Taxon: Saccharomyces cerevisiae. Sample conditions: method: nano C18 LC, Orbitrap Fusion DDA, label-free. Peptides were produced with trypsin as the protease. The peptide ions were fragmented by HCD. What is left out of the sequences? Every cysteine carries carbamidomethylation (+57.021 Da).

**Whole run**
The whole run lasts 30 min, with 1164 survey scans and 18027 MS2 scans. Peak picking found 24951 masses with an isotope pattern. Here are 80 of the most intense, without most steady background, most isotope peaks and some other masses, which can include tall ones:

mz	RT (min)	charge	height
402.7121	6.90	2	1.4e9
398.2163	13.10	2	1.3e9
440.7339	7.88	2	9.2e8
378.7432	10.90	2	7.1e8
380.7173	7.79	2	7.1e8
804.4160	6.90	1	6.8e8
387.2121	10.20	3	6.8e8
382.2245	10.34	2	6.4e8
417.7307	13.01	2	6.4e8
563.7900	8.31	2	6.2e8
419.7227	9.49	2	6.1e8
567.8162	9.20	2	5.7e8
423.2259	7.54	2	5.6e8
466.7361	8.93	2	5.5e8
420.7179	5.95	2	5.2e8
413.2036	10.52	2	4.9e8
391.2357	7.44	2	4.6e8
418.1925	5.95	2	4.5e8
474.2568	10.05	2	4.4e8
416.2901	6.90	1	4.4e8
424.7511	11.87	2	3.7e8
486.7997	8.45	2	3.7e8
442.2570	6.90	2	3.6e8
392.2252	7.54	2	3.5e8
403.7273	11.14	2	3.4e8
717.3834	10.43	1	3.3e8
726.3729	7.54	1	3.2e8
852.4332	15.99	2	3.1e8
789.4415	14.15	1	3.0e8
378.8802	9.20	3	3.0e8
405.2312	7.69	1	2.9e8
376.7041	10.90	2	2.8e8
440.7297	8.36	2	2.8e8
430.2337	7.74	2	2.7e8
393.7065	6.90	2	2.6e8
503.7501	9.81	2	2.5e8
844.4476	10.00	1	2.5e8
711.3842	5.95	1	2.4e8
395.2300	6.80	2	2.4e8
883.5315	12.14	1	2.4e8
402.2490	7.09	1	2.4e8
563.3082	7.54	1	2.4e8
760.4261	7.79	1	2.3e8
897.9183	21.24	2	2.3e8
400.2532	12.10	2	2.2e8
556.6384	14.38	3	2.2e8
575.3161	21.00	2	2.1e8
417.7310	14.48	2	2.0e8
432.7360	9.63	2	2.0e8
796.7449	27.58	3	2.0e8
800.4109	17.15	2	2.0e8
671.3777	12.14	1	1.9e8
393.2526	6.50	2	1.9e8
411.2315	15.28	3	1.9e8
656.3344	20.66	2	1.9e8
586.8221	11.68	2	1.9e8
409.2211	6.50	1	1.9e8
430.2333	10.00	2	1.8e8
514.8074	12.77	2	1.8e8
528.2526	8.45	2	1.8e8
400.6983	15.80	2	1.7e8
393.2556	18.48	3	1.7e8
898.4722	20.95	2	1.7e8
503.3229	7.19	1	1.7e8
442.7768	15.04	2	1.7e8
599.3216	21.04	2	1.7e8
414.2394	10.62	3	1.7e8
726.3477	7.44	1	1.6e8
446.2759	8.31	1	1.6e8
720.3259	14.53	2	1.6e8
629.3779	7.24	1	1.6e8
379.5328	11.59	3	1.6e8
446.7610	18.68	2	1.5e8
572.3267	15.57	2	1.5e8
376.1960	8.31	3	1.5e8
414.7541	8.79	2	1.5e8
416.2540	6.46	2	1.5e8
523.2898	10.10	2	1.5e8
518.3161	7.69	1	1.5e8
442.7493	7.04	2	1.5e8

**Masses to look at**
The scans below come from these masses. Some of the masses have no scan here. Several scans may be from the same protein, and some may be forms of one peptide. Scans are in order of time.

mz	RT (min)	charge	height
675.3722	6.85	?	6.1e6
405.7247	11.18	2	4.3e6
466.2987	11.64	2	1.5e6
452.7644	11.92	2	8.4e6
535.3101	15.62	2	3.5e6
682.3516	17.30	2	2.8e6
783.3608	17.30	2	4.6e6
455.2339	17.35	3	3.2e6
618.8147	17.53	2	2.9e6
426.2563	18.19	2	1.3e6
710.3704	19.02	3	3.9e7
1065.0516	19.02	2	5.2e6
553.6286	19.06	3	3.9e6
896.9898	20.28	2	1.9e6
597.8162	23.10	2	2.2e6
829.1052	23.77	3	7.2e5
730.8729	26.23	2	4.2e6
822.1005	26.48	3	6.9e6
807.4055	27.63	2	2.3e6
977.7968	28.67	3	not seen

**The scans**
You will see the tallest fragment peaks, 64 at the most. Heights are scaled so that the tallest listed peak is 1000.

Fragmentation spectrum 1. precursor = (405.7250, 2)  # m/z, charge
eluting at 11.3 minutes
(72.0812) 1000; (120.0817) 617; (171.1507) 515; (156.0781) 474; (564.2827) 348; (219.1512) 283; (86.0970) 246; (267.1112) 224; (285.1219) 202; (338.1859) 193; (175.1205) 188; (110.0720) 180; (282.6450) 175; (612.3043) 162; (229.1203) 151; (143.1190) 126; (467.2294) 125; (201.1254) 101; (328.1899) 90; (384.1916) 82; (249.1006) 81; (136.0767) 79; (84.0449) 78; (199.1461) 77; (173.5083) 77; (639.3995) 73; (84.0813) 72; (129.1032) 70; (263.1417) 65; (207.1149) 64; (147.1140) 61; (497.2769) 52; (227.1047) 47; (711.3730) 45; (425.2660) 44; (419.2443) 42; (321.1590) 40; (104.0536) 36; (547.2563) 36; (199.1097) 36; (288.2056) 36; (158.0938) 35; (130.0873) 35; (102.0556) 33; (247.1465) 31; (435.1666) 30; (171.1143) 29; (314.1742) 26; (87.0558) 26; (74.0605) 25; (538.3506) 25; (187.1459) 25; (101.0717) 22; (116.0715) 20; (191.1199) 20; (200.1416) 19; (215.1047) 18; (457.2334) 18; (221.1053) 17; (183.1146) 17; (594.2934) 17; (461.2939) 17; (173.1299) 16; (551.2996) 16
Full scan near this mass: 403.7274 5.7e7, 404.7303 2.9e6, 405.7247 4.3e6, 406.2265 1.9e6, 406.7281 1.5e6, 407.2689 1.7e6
Candidate peptides:
1. VVDLVEH: 99%
Source protein: Glyceraldehyde-3-phosphate dehydrogenase 3 (TDH3, P00359) (or a close relative)
Peak identities: 156.0781 (y1), 285.1219 (y2), 384.1916 (y3), 497.2769 (y4), 612.3043 (y5), 711.3730 (y6), 199.1461 (b2), 314.1742 (b3), 267.1112 (y2-H2O), 594.2934 (y5-H2O), 171.1507 (a2), 201.1254 (int DL-CO), 215.1047 (int VD), 229.1203 (int DL), 328.1899 (int VDL), 457.2334 (int DLVE), 72.0812 (Imm-V), 84.0449 (Imm-E-H2O), 86.0970 (Imm-L/I), 102.0556 (Imm-E), 110.0720 (Imm-H)

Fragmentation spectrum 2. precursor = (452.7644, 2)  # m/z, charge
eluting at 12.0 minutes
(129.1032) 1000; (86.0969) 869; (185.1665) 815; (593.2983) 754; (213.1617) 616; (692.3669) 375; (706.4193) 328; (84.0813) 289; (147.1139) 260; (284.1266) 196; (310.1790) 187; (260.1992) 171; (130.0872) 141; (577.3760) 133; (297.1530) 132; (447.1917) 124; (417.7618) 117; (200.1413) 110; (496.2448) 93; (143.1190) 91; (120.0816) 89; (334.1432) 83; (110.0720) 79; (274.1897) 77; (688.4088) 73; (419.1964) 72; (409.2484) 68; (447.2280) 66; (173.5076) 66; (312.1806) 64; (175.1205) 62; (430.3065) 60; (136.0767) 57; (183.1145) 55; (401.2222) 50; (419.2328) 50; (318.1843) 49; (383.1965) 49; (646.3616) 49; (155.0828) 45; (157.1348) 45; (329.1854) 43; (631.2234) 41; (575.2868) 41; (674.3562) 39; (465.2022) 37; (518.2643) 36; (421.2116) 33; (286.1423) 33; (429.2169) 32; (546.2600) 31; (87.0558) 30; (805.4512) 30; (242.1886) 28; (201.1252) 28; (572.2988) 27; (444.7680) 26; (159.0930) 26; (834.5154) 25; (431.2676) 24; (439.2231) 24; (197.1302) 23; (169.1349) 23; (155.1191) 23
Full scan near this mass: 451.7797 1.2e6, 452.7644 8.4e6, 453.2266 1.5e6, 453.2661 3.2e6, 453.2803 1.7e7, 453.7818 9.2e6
Candidate peptides:
1. VIVPGEYK: 99%
Source protein: FACT complex subunit POB3 (POB3, Q04636)
Peak identities: 147.1139 (y1), 310.1790 (y2), 439.2231 (y3), 496.2448 (y4), 593.2983 (y5), 297.1530 (y5++), 692.3669 (y6), 805.4512 (y7), 213.1617 (b2), 129.1032 (y1-H2O), 130.0872 (y1-NH3), 421.2116 (y3-H2O), 575.2868 (y5-H2O), 674.3562 (y6-H2O), 185.1665 (a2), 155.0828 (int PG), 169.1349 (int VP-CO), 197.1302 (int VP), 284.1266 (int PGE), 383.1965 (int VPGE), 447.1917 (int PGEY), 84.0813 (Imm-K-NH3), 86.0969 (Imm-L/I), 136.0767 (Imm-Y)

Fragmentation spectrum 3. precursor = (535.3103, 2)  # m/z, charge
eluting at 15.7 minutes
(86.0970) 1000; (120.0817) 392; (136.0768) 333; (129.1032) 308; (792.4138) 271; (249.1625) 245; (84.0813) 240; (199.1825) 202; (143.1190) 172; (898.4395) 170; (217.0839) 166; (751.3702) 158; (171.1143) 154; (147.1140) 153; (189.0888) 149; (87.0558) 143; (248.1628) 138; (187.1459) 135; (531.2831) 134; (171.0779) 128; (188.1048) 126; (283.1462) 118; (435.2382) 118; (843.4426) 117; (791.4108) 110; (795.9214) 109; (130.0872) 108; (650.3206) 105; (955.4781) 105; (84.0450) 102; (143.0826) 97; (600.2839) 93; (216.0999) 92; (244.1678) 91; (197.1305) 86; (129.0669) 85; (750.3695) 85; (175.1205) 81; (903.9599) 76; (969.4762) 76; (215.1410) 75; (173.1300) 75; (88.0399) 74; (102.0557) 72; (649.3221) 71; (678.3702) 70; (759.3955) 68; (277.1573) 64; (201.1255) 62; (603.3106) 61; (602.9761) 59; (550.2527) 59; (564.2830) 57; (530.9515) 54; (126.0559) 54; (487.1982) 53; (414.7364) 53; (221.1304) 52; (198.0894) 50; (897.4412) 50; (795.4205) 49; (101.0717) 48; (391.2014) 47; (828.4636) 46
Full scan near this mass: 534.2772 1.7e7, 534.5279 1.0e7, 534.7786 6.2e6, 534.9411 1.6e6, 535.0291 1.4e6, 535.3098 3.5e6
Candidate peptides:
1. LISDHFLPK: 90%
Source protein: Sulfite reductase [NADPH] subunit beta (MET5, P47169)
Peak identities: 147.1140 (y1), 244.1678 (y2), 843.4426 (y7), 129.1032 (y1-H2O), 130.0872 (y1-NH3), 199.1825 (a2), 84.0813 (Imm-K-NH3), 86.0970 (Imm-L/I), 88.0399 (Imm-D), 120.0817 (Imm-F)

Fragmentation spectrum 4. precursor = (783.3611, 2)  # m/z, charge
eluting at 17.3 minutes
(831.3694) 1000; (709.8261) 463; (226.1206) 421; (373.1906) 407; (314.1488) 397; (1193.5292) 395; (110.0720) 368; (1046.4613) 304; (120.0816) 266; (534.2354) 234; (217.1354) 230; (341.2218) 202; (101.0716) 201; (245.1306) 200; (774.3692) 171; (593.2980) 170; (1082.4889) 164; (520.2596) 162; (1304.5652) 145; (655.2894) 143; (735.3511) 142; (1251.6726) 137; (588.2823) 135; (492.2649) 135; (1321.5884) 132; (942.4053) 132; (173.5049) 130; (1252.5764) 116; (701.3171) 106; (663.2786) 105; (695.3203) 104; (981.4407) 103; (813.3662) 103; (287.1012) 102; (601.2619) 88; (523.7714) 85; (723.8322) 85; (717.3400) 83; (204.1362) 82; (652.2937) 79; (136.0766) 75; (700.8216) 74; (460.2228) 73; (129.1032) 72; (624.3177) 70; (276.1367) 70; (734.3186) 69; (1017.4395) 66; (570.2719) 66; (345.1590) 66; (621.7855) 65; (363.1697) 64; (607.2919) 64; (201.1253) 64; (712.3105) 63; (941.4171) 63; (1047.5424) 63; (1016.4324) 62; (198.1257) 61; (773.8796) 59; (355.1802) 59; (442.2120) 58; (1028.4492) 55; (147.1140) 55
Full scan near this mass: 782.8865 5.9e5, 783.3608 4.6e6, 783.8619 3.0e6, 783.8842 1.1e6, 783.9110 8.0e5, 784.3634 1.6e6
Candidate peptides:
1. FPQFSQPAEGYHGT: 99%
Source protein: Homocysteine/cysteine synthase (MET17, P06106)
Peak identities: 314.1488 (y3), 534.2354 (y5), 663.2786 (y6), 734.3186 (y7), 831.3694 (y8), 1046.4613 (y10), 1193.5292 (y11), 1321.5884 (y12), 709.8261 (y13++), 245.1306 (b2), 373.1906 (b3), 520.2596 (b4), 607.2919 (b5), 735.3511 (b6), 1252.5764 (b11), 695.3203 (b12++), 723.8322 (b13++), 813.3662 (y8-H2O), 941.4171 (y9-H2O), 942.4053 (y9-NH3), 1028.4492 (y10-H2O), 1304.5652 (y12-NH3), 652.2937 (y12-H2O++), 700.8216 (y13-H2O++), 701.3171 (y13-NH3++), 355.1802 (b3-H2O), 717.3400 (b6-H2O), 217.1354 (a2), 492.2649 (a4), 198.1257 (int PQ-CO), 226.1206 (int PQ), 276.1367 (int QF), 345.1590 (int QFS-H2O), 363.1697 (int QFS), 460.2228 (int PQFS), 588.2823 (int PQFSQ), 655.2894 (int PAEGYH), 101.0716 (Imm-Q), 110.0720 (Imm-H), 120.0816 (Imm-F), 136.0766 (Imm-Y)

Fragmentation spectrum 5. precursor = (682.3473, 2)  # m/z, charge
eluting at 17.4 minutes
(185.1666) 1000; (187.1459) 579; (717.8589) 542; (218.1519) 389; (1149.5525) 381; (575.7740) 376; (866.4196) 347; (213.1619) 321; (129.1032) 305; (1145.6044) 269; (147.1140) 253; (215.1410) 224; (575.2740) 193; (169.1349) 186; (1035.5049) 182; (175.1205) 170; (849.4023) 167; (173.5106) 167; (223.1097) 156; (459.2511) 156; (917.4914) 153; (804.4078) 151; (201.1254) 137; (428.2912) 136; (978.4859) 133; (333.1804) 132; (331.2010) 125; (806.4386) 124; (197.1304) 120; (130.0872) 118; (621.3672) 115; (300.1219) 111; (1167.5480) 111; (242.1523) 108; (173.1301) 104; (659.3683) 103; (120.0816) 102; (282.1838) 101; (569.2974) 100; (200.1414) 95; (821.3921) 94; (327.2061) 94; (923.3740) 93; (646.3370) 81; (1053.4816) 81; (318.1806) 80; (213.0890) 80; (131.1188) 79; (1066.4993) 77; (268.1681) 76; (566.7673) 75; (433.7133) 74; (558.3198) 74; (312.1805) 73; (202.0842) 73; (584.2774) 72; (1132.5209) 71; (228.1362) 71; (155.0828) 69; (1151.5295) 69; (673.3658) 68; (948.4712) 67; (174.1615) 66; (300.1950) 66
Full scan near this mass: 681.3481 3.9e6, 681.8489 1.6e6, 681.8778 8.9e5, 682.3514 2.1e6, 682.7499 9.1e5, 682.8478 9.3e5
Candidate peptides:
1. TLGNGDFTVFHR: 99%
Source protein: Pyruvate decarboxylase isozyme 1 (PDC1, P06169) (or a close relative)
Peak identities: 175.1205 (y1), 312.1805 (y2), 459.2511 (y3), 558.3198 (y4), 659.3683 (y5), 806.4386 (y6), 978.4859 (y8), 1149.5525 (y10), 215.1410 (b2), 1132.5209 (y10-NH3), 566.7673 (y10-NH3++), 197.1304 (b2-H2O), 187.1459 (a2), 120.0816 (Imm-F)

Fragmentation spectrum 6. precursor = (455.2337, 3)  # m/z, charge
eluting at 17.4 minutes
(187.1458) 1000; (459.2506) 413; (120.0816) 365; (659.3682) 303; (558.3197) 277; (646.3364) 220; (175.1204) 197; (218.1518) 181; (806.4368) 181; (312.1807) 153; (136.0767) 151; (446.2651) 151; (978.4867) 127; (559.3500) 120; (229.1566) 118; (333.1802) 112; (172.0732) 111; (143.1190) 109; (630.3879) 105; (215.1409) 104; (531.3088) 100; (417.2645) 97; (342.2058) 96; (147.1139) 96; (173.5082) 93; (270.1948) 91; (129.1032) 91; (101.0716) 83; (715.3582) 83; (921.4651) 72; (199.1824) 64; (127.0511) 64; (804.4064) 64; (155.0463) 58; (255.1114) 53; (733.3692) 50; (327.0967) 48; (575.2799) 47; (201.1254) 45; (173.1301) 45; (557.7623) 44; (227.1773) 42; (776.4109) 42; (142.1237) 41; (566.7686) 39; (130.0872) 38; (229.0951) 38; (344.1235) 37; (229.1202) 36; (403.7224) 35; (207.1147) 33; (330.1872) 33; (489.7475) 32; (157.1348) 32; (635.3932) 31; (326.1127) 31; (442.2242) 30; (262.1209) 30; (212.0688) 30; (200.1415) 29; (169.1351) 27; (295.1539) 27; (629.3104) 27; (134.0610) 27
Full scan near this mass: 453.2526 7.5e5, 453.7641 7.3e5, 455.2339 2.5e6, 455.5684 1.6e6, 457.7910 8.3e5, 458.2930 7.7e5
The same neutral mass as scan 5, in a different charge state and at about the same time. Recurring here: that scan's b2, y1, y2, y3, y4, y5, y6 and y8.
Candidate peptides:
1. TLGNGDFTVFHR: 99%
Source protein: Pyruvate decarboxylase isozyme 1 (PDC1, P06169) (or a close relative)
Peak identities: 175.1204 (y1), 312.1807 (y2), 459.2506 (y3), 558.3197 (y4), 659.3682 (y5), 330.1872 (y5++), 806.4368 (y6), 403.7224 (y6++), 921.4651 (y7), 978.4867 (y8), 489.7475 (y8++), 575.2799 (y10++), 215.1409 (b2), 295.1539 (y2-NH3), 442.2242 (y3-NH3), 566.7686 (y10-NH3++), 187.1458 (a2), 172.0732 (int GN), 173.1301 (int TV-CO), 201.1254 (int TV), 229.0951 (int GNG), 344.1235 (int GNGD), 120.0816 (Imm-F)

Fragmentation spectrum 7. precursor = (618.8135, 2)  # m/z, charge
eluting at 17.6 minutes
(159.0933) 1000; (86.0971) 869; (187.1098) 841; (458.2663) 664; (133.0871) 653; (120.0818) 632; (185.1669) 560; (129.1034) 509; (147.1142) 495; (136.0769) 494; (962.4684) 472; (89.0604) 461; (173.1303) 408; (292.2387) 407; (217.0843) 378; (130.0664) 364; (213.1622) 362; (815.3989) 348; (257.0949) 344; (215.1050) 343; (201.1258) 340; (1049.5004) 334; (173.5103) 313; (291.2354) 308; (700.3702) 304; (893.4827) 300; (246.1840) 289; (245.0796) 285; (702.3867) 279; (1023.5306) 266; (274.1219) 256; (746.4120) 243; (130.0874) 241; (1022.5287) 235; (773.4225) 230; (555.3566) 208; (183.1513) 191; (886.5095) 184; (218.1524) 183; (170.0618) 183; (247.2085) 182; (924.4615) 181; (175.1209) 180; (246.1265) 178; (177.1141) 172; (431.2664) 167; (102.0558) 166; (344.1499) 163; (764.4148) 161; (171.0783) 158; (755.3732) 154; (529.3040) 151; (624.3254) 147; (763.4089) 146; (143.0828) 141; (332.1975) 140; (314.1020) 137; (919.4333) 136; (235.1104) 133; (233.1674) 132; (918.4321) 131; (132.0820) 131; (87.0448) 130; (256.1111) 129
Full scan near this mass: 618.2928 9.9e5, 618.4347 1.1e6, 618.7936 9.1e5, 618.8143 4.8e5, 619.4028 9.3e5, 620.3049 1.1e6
Candidate peptides:
1. DVEFSEVVNAK: 99%
Source protein: CCR4-associated factor 16 (CAF16, P43569)
Peak identities: 147.1142 (y1), 218.1524 (y2), 332.1975 (y3), 431.2664 (y4), 746.4120 (y7), 893.4827 (y8), 1022.5287 (y9), 215.1050 (b2), 344.1499 (b3), 129.1034 (y1-H2O), 130.0874 (y1-NH3), 201.1258 (y2-NH3), 187.1098 (a2), 102.0558 (Imm-E), 120.0818 (Imm-F), 1023.5306 (y9 13C)
Probably co-isolated: WSFDGNAPDVK [z=2] - 246.1840 (y2), 274.1219 (b2), 458.2663 (y4), 529.3040 (y5), 700.3702 (y7), 815.3989 (y8), 962.4684 (y9), 1049.5004 (y10)

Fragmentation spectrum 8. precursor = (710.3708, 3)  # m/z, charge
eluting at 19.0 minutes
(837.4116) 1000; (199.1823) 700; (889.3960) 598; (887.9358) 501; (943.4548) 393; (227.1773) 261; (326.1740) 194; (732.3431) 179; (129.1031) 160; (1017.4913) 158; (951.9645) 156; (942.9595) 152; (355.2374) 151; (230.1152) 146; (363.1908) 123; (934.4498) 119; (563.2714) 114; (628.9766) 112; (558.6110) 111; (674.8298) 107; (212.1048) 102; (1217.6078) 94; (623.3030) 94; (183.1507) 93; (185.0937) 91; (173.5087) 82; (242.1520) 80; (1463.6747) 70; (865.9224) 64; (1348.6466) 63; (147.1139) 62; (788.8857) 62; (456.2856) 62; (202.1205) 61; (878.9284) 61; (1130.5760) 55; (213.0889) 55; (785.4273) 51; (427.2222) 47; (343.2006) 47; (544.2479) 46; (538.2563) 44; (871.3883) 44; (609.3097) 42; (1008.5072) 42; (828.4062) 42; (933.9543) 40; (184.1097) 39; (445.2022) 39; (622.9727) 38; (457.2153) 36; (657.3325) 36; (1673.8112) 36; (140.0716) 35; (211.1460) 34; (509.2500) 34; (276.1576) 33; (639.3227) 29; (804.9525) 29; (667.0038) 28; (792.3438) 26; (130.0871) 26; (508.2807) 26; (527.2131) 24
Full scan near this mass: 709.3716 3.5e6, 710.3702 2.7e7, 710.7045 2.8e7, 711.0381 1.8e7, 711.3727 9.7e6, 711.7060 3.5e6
Candidate peptides:
1. LLQTPIDMSLKPNDAESEK: 99%
Source protein: Pyruvate decarboxylase isozyme 1 (PDC1, P06169)
Peak identities: 147.1139 (y1), 276.1576 (y2), 363.1908 (y3), 563.2714 (y5), 792.3438 (y7), 889.3960 (y8), 445.2022 (y8++), 1017.4913 (y9), 509.2500 (y9++), 1130.5760 (y10), 1217.6078 (y11), 609.3097 (y11++), 1348.6466 (y12), 674.8298 (y12++), 1463.6747 (y13), 732.3431 (y13++), 788.8857 (y14++), 1673.8112 (y15), 837.4116 (y15++), 887.9358 (y16++), 951.9645 (y17++), 1008.5072 (y18++), 227.1773 (b2), 355.2374 (b3), 456.2856 (b4), 129.1031 (y1-H2O), 130.0871 (y1-NH3), 871.3883 (y8-H2O), 828.4062 (y15-H2O++), 878.9284 (y16-H2O++), 942.9595 (y17-H2O++), 943.4548 (y17-NH3++), 199.1823 (a2), 183.1507 (int PI-CO), 184.1097 (int PN-CO), 202.1205 (int QT-CO), 211.1460 (int PI), 212.1048 (int PN), 230.1152 (int QT), 242.1520 (int LQ), 326.1740 (int PID), 343.2006 (int LQT), 427.2222 (int TPID), 457.2153 (int PIDM), 527.2131 (int PNDAE), 544.2479 (int PIDMS), 657.3325 (int PIDMSL)

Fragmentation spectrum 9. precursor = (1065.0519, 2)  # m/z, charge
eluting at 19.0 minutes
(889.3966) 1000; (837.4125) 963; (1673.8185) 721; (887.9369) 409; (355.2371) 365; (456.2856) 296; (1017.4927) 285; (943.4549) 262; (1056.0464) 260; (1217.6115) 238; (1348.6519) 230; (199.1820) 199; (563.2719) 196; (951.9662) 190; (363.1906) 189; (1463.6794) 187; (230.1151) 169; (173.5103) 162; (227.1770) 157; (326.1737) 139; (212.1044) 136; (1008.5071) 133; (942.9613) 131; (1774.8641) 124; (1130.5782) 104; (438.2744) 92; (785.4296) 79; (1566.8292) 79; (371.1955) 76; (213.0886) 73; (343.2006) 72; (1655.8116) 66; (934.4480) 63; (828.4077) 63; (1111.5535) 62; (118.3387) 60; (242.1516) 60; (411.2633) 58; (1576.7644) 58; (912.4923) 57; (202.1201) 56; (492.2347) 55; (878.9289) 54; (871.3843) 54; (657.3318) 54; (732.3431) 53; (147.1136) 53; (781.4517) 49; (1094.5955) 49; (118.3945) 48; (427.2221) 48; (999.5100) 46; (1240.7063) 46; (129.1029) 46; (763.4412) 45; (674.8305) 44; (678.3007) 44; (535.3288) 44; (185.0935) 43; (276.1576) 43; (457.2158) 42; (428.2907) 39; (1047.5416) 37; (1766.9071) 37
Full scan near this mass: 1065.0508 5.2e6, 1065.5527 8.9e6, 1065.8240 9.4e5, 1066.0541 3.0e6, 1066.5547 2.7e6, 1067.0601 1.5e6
The same neutral mass as scan 8, in a different charge state and at about the same time. The peaks in common include scan 8's y12++, y13, y13++, y15, y15++, y16++, y17++ and y18++.
Candidate peptides:
1. LLQTPIDMSLKPNDAESEK: 99%
Source protein: Pyruvate decarboxylase isozyme 1 (PDC1, P06169)
Peak identities: 147.1136 (y1), 276.1576 (y2), 363.1906 (y3), 492.2347 (y4), 563.2719 (y5), 678.3007 (y6), 889.3966 (y8), 1017.4927 (y9), 1130.5782 (y10), 1217.6115 (y11), 1348.6519 (y12), 674.8305 (y12++), 1463.6794 (y13), 732.3431 (y13++), 1576.7644 (y14), 1673.8185 (y15), 837.4125 (y15++), 1774.8641 (y16), 887.9369 (y16++), 951.9662 (y17++), 1008.5071 (y18++), 227.1770 (b2), 355.2371 (b3), 456.2856 (b4), 781.4517 (b7), 912.4923 (b8), 1240.7063 (b11), 1566.8292 (b14), 1766.9071 (b16), 129.1029 (y1-H2O), 871.3843 (y8-H2O), 1655.8116 (y15-H2O), 828.4077 (y15-H2O++), 878.9289 (y16-H2O++), 942.9613 (y17-H2O++), 943.4549 (y17-NH3++), 438.2744 (b4-H2O), 535.3288 (b5-H2O), 763.4412 (b7-H2O), 1094.5955 (b10-H2O), 199.1820 (a2), 428.2907 (a4), 1056.0464 (p-H2O++), 202.1201 (int QT-CO), 212.1044 (int PN), 230.1151 (int QT), 242.1516 (int LQ), 326.1737 (int PID), 343.2006 (int LQT), 427.2221 (int TPID), 457.2158 (int PIDM), 657.3318 (int PIDMSL)

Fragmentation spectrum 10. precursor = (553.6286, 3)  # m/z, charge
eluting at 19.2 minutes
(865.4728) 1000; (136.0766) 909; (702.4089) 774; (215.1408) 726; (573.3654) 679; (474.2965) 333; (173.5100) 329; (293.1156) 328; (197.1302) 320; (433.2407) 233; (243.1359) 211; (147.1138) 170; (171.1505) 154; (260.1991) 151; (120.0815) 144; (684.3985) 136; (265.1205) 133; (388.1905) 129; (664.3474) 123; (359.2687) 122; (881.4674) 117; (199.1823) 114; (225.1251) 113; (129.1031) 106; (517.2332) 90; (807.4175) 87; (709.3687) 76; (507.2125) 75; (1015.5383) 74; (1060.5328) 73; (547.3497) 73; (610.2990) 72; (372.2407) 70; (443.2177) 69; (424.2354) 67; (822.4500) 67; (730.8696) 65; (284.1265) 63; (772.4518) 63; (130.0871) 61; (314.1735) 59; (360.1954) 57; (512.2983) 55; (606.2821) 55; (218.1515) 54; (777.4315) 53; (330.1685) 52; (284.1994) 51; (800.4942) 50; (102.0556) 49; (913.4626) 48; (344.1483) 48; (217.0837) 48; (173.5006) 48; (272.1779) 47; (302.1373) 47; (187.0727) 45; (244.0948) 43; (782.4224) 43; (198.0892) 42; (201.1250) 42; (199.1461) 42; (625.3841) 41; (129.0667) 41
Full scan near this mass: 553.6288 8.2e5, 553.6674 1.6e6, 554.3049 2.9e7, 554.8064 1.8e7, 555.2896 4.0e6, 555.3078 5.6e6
Candidate peptides:
1. VVDSVVFMHNAIEAK: 90%
Source protein: Adenylosuccinate synthetase (ADE12, P80210)
Peak identities: 147.1138 (y1), 218.1515 (y2), 782.4224 (y7), 913.4626 (y8), 1060.5328 (y9), 730.8696 (y13++), 199.1461 (b2), 314.1735 (b3), 129.1031 (y1-H2O), 130.0871 (y1-NH3), 201.1250 (y2-NH3), 330.1685 (y3-NH3), 664.3474 (y12-H2O++), 171.1505 (a2), 102.0556 (Imm-E), 120.0815 (Imm-F)

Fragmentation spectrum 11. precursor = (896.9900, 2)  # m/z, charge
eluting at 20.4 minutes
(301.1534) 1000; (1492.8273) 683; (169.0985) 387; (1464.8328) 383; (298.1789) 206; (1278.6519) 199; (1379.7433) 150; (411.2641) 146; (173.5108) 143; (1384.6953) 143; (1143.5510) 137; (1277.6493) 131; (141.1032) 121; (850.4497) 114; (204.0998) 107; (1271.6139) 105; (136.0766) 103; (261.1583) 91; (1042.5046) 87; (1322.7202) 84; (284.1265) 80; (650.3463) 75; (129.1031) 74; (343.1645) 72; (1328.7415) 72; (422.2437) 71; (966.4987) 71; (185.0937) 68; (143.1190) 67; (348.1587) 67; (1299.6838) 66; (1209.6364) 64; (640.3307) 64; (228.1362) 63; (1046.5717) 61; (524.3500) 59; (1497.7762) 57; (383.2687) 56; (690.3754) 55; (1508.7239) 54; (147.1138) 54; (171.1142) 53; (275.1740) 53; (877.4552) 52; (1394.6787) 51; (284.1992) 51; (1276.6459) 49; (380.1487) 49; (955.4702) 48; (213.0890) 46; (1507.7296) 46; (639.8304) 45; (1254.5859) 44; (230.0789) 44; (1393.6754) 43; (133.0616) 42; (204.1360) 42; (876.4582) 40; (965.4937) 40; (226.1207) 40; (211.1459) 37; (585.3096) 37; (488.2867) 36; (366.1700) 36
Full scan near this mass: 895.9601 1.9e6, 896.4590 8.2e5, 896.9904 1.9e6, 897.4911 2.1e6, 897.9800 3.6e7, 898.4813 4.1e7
Candidate peptides:
1. TTYVTQRPVYLGLPAN: 99%
Source protein: Pyruvate decarboxylase isozyme 1 (PDC1, P06169)
Peak identities: 133.0616 (y1), 204.0998 (y2), 301.1534 (y3), 1328.7415 (y12), 366.1700 (b3), 850.4497 (b7), 1046.5717 (b9), 1209.6364 (b10), 1322.7202 (b11), 1379.7433 (b12), 690.3754 (b12++), 1492.8273 (b13), 284.1265 (y3-NH3), 185.0937 (b2-H2O), 348.1587 (b3-H2O), 1464.8328 (a13), 141.1032 (int PA-CO), 143.1190 (int LG-CO), 169.0985 (int PA), 171.1142 (int LG), 211.1459 (int LP), 284.1992 (int LGL), 136.0766 (Imm-Y)

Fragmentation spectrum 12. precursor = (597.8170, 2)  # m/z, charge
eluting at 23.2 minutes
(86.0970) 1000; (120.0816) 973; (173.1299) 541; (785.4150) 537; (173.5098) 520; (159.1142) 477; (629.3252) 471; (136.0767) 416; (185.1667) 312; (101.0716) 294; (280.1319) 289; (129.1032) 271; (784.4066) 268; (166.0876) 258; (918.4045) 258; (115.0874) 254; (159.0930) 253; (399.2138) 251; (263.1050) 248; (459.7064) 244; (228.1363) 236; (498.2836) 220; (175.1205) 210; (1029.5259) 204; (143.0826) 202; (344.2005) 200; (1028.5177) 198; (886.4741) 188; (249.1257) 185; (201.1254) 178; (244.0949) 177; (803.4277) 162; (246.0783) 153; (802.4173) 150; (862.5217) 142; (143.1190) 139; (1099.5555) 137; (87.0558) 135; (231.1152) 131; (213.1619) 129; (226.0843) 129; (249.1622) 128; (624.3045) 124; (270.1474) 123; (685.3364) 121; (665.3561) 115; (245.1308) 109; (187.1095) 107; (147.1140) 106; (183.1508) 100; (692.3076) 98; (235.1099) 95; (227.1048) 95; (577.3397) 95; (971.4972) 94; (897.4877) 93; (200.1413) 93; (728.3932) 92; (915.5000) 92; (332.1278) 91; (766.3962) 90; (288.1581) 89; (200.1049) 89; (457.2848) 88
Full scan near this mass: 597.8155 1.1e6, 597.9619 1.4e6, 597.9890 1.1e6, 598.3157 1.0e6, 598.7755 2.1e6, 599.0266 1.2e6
Candidate peptides:
1. ENSKPFVLNF: 75%
2. anything else: 25%
Source protein: Adenosine kinase (ADO1, P47143), if the peptide is right
Peak identities: 166.0876 (y1), 280.1319 (y2), 244.0949 (b2), 802.4173 (b7), 915.5000 (b8), 263.1050 (y2-NH3), 226.0843 (b2-H2O), 685.3364 (b6-H2O), 784.4066 (b7-H2O), 897.4877 (b8-H2O), 344.2005 (int PFV), 457.2848 (int PFVL), 86.0970 (Imm-L/I), 87.0558 (Imm-N), 120.0816 (Imm-F)

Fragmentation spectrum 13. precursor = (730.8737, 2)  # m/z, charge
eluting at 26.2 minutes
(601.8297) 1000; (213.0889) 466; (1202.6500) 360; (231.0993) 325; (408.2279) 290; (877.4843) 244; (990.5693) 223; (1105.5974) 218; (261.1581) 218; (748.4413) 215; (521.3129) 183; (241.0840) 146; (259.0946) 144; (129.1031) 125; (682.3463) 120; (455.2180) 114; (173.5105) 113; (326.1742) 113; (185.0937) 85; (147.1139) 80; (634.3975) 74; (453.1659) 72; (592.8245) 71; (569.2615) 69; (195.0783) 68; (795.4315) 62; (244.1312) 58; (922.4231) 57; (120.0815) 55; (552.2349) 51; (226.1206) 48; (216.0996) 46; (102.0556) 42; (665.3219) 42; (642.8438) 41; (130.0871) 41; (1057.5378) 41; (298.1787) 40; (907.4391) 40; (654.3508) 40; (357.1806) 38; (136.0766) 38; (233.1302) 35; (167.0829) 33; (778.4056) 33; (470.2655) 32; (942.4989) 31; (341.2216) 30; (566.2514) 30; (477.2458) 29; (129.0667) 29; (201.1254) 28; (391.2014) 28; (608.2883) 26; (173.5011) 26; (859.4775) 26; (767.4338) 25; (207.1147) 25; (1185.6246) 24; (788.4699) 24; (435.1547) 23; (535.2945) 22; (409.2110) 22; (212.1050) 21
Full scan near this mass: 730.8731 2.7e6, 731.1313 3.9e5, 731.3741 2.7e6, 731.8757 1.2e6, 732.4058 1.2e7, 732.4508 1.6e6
Candidate peptides:
1. EEPDLENLLFNK: 99%
Source protein: 6-phosphogluconate dehydrogenase, decarboxylating 1 (GND1, P38720)
Peak identities: 147.1139 (y1), 261.1581 (y2), 408.2279 (y3), 521.3129 (y4), 634.3975 (y5), 748.4413 (y6), 877.4843 (y7), 990.5693 (y8), 1105.5974 (y9), 1202.6500 (y10), 601.8297 (y10++), 259.0946 (b2), 129.1031 (y1-H2O), 130.0871 (y1-NH3), 244.1312 (y2-NH3), 391.2014 (y3-NH3), 859.4775 (y7-H2O), 1185.6246 (y10-NH3), 592.8245 (y10-H2O++), 241.0840 (b2-H2O), 453.1659 (b4-H2O), 566.2514 (b5-H2O), 922.4231 (b8-H2O), 102.0556 (a1), 231.0993 (a2), 185.0937 (int PD-CO), 213.0889 (int PD), 326.1742 (int PDL), 341.2216 (int NLL), 357.1806 (int LEN), 455.2180 (int EPDL), 470.2655 (int LENL), 569.2615 (int PDLEN), 682.3463 (int PDLENL), 120.0815 (Imm-F)

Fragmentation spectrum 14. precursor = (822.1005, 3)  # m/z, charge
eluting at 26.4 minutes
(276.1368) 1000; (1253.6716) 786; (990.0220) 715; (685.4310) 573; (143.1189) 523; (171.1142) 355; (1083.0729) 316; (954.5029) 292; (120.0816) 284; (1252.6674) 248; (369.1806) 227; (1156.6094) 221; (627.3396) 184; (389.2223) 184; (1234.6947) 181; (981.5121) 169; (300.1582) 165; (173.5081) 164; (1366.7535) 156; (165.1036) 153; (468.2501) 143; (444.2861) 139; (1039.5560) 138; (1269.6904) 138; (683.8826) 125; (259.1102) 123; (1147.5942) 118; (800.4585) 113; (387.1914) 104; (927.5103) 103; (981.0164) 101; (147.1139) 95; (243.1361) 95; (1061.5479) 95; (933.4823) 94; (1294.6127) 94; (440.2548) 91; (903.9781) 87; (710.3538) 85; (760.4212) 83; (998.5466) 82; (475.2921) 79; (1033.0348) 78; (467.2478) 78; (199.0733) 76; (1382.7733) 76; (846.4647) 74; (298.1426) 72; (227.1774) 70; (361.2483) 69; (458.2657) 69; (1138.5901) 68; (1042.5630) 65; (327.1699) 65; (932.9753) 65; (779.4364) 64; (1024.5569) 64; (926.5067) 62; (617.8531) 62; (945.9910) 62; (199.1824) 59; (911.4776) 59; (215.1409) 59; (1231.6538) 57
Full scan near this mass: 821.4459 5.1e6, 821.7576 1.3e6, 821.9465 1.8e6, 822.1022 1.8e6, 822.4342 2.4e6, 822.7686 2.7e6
Candidate peptides:
1. GLESVATDATHLLNNQDPLNTIK: 99%
Source protein: Sulfite reductase [NADPH] subunit beta (MET5, P47169)
Peak identities: 147.1139 (y1), 361.2483 (y3), 475.2921 (y4), 685.4310 (y6), 800.4585 (y7), 1042.5630 (y9), 1156.6094 (y10), 1269.6904 (y11), 1382.7733 (y12), 760.4212 (y13++), 846.4647 (y15++), 903.9781 (y16++), 954.5029 (y17++), 990.0220 (y18++), 1039.5560 (y19++), 1083.0729 (y20++), 1147.5942 (y21++), 171.1142 (b2), 300.1582 (b3), 387.1914 (b4), 458.2657 (y4-NH3), 1024.5569 (y9-H2O), 1138.5901 (y10-H2O), 1252.6674 (y11-NH3), 945.9910 (y17-NH3++), 981.0164 (y18-H2O++), 981.5121 (y18-NH3++), 369.1806 (b4-H2O), 468.2501 (b5-H2O), 143.1189 (a2), 199.1824 (int LL-CO), 215.1409 (int TI), 227.1774 (int LL), 243.1361 (int LE)

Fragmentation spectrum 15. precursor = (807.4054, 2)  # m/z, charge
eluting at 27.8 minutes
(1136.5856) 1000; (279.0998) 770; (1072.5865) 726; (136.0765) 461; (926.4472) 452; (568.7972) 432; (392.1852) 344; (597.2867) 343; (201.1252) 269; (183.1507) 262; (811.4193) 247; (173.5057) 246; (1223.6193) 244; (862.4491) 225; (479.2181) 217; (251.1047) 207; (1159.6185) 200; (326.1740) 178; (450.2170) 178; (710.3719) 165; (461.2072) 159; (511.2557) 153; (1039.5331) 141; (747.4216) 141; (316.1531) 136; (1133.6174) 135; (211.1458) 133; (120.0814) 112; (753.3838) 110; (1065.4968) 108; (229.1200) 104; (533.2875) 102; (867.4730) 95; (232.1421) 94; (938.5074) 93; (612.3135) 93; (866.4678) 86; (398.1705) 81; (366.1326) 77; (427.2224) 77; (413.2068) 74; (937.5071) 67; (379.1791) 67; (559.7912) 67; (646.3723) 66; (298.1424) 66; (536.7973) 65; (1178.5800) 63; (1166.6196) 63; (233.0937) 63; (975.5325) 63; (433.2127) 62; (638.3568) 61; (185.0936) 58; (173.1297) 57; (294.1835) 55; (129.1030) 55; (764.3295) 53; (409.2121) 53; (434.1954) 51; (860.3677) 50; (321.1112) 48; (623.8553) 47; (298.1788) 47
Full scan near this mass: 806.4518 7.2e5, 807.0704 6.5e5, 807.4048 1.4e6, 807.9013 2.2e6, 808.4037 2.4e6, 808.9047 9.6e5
Candidate peptides: no peptide assigned

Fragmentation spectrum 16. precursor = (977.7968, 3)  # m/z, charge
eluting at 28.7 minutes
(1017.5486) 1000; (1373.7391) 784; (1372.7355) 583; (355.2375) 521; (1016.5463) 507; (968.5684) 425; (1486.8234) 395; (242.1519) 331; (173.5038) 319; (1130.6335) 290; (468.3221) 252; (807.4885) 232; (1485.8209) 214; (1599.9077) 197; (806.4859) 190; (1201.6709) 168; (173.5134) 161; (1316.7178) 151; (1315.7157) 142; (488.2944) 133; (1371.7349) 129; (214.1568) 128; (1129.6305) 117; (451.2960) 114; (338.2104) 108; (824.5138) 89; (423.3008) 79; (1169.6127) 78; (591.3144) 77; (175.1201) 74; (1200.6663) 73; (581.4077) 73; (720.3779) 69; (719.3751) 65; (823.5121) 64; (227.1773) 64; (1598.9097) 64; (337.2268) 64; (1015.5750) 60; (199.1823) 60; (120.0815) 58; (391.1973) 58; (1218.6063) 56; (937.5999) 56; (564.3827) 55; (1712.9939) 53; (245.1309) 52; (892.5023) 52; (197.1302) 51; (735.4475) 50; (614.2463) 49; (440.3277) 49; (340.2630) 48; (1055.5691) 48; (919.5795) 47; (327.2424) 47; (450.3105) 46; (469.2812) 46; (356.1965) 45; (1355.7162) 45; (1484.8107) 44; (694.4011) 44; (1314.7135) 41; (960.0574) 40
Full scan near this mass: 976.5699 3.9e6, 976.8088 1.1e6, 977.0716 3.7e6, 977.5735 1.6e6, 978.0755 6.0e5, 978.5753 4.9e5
Candidate peptides:
1. QEPGSDEQITEFCQLNYGVTFPIMK: 60%
2. anything else: 40%
Source protein: Glutathione peroxidase-like peroxiredoxin 2 (GPX2, P38143), if the peptide is right
Peak identities: 488.2944 (y4), 892.5023 (y8), 1055.5691 (y9), 1169.6127 (y10), 614.2463 (b6), 120.0815 (Imm-F)

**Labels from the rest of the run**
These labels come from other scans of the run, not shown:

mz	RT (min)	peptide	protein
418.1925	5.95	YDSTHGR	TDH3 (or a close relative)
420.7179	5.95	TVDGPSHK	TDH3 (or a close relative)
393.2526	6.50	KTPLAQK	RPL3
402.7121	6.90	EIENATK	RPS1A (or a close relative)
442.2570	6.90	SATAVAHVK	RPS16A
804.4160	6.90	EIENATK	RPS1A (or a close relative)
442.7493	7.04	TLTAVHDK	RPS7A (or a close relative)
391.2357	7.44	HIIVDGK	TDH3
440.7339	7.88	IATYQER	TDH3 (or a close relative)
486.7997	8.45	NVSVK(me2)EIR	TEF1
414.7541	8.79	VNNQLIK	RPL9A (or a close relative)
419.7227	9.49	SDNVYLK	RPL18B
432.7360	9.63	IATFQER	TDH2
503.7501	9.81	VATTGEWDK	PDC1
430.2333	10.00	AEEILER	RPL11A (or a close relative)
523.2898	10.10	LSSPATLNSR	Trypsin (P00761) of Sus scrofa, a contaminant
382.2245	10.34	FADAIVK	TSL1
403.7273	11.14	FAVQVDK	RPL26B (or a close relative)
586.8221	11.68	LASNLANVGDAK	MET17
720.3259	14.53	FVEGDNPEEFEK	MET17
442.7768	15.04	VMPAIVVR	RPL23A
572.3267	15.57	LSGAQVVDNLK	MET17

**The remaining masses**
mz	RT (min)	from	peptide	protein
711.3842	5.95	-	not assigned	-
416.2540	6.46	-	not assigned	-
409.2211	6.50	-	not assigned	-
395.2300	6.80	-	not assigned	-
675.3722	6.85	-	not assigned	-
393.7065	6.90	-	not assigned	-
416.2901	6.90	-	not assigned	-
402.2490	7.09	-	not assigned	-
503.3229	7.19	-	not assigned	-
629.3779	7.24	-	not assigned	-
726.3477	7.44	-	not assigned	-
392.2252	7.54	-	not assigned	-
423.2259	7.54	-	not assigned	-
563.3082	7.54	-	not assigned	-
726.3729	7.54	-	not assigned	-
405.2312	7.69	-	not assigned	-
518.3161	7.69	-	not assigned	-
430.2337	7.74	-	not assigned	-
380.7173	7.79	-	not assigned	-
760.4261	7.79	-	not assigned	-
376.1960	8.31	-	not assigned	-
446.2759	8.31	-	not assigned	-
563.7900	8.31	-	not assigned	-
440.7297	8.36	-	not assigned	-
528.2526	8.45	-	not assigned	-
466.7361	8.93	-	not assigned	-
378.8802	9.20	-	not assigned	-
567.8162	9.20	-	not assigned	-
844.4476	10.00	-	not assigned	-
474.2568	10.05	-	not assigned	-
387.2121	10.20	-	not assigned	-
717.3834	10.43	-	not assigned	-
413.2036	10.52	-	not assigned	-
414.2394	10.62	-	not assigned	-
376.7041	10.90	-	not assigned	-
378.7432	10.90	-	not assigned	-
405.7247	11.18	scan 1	VVDLVEH	TDH3 (or a close relative)
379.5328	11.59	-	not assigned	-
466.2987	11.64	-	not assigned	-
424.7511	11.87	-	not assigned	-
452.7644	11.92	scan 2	VIVPGEYK	POB3
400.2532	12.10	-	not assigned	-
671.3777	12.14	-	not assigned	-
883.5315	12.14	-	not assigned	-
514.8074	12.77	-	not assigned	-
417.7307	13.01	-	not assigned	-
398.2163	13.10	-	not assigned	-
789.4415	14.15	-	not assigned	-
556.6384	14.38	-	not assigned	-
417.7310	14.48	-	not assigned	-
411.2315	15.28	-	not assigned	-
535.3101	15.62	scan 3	LISDHFLPK	MET5
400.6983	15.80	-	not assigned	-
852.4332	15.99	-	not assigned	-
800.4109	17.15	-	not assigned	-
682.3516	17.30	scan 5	TLGNGDFTVFHR	PDC1 (or a close relative)
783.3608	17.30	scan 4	FPQFSQPAEGYHGT	MET17
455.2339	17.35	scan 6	TLGNGDFTVFHR	PDC1 (or a close relative)
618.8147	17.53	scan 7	DVEFSEVVNAK	CAF16
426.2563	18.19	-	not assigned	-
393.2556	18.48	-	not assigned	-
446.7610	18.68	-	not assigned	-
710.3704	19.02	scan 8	LLQTPIDMSLKPNDAESEK	PDC1
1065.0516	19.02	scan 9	LLQTPIDMSLKPNDAESEK	PDC1
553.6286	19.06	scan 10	VVDSVVFMHNAIEAK	ADE12
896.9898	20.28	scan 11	TTYVTQRPVYLGLPAN	PDC1
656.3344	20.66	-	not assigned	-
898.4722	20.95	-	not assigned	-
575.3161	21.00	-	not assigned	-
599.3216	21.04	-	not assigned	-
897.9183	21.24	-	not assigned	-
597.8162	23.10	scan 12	ENSKPFVLNF (uncertain)	ADO1, if the peptide is right
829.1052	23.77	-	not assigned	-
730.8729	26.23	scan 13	EEPDLENLLFNK	GND1
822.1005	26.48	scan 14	GLESVATDATHLLNNQDPLNTIK	MET5
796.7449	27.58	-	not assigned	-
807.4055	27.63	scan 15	not assigned	-
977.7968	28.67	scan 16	QEPGSDEQITEFCQLNYGVTFPIMK (uncertain)	GPX2, if the peptide is right

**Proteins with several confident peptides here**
- Scans 3 and 14: 2 peptides of Sulfite reductase [NADPH] subunit beta (MET5, P47169). These scans cover residues 40-62 and 1007-1015 of its 1442 residues.
- Scans 5, 6, 8, 9 and 11: 3 peptides of Pyruvate decarboxylase isozyme 1 (PDC1, P06169). These scans cover residues 116-127, 155-170 and 180-198 of its 563 residues. 1 of the peptides could also come from a close relative.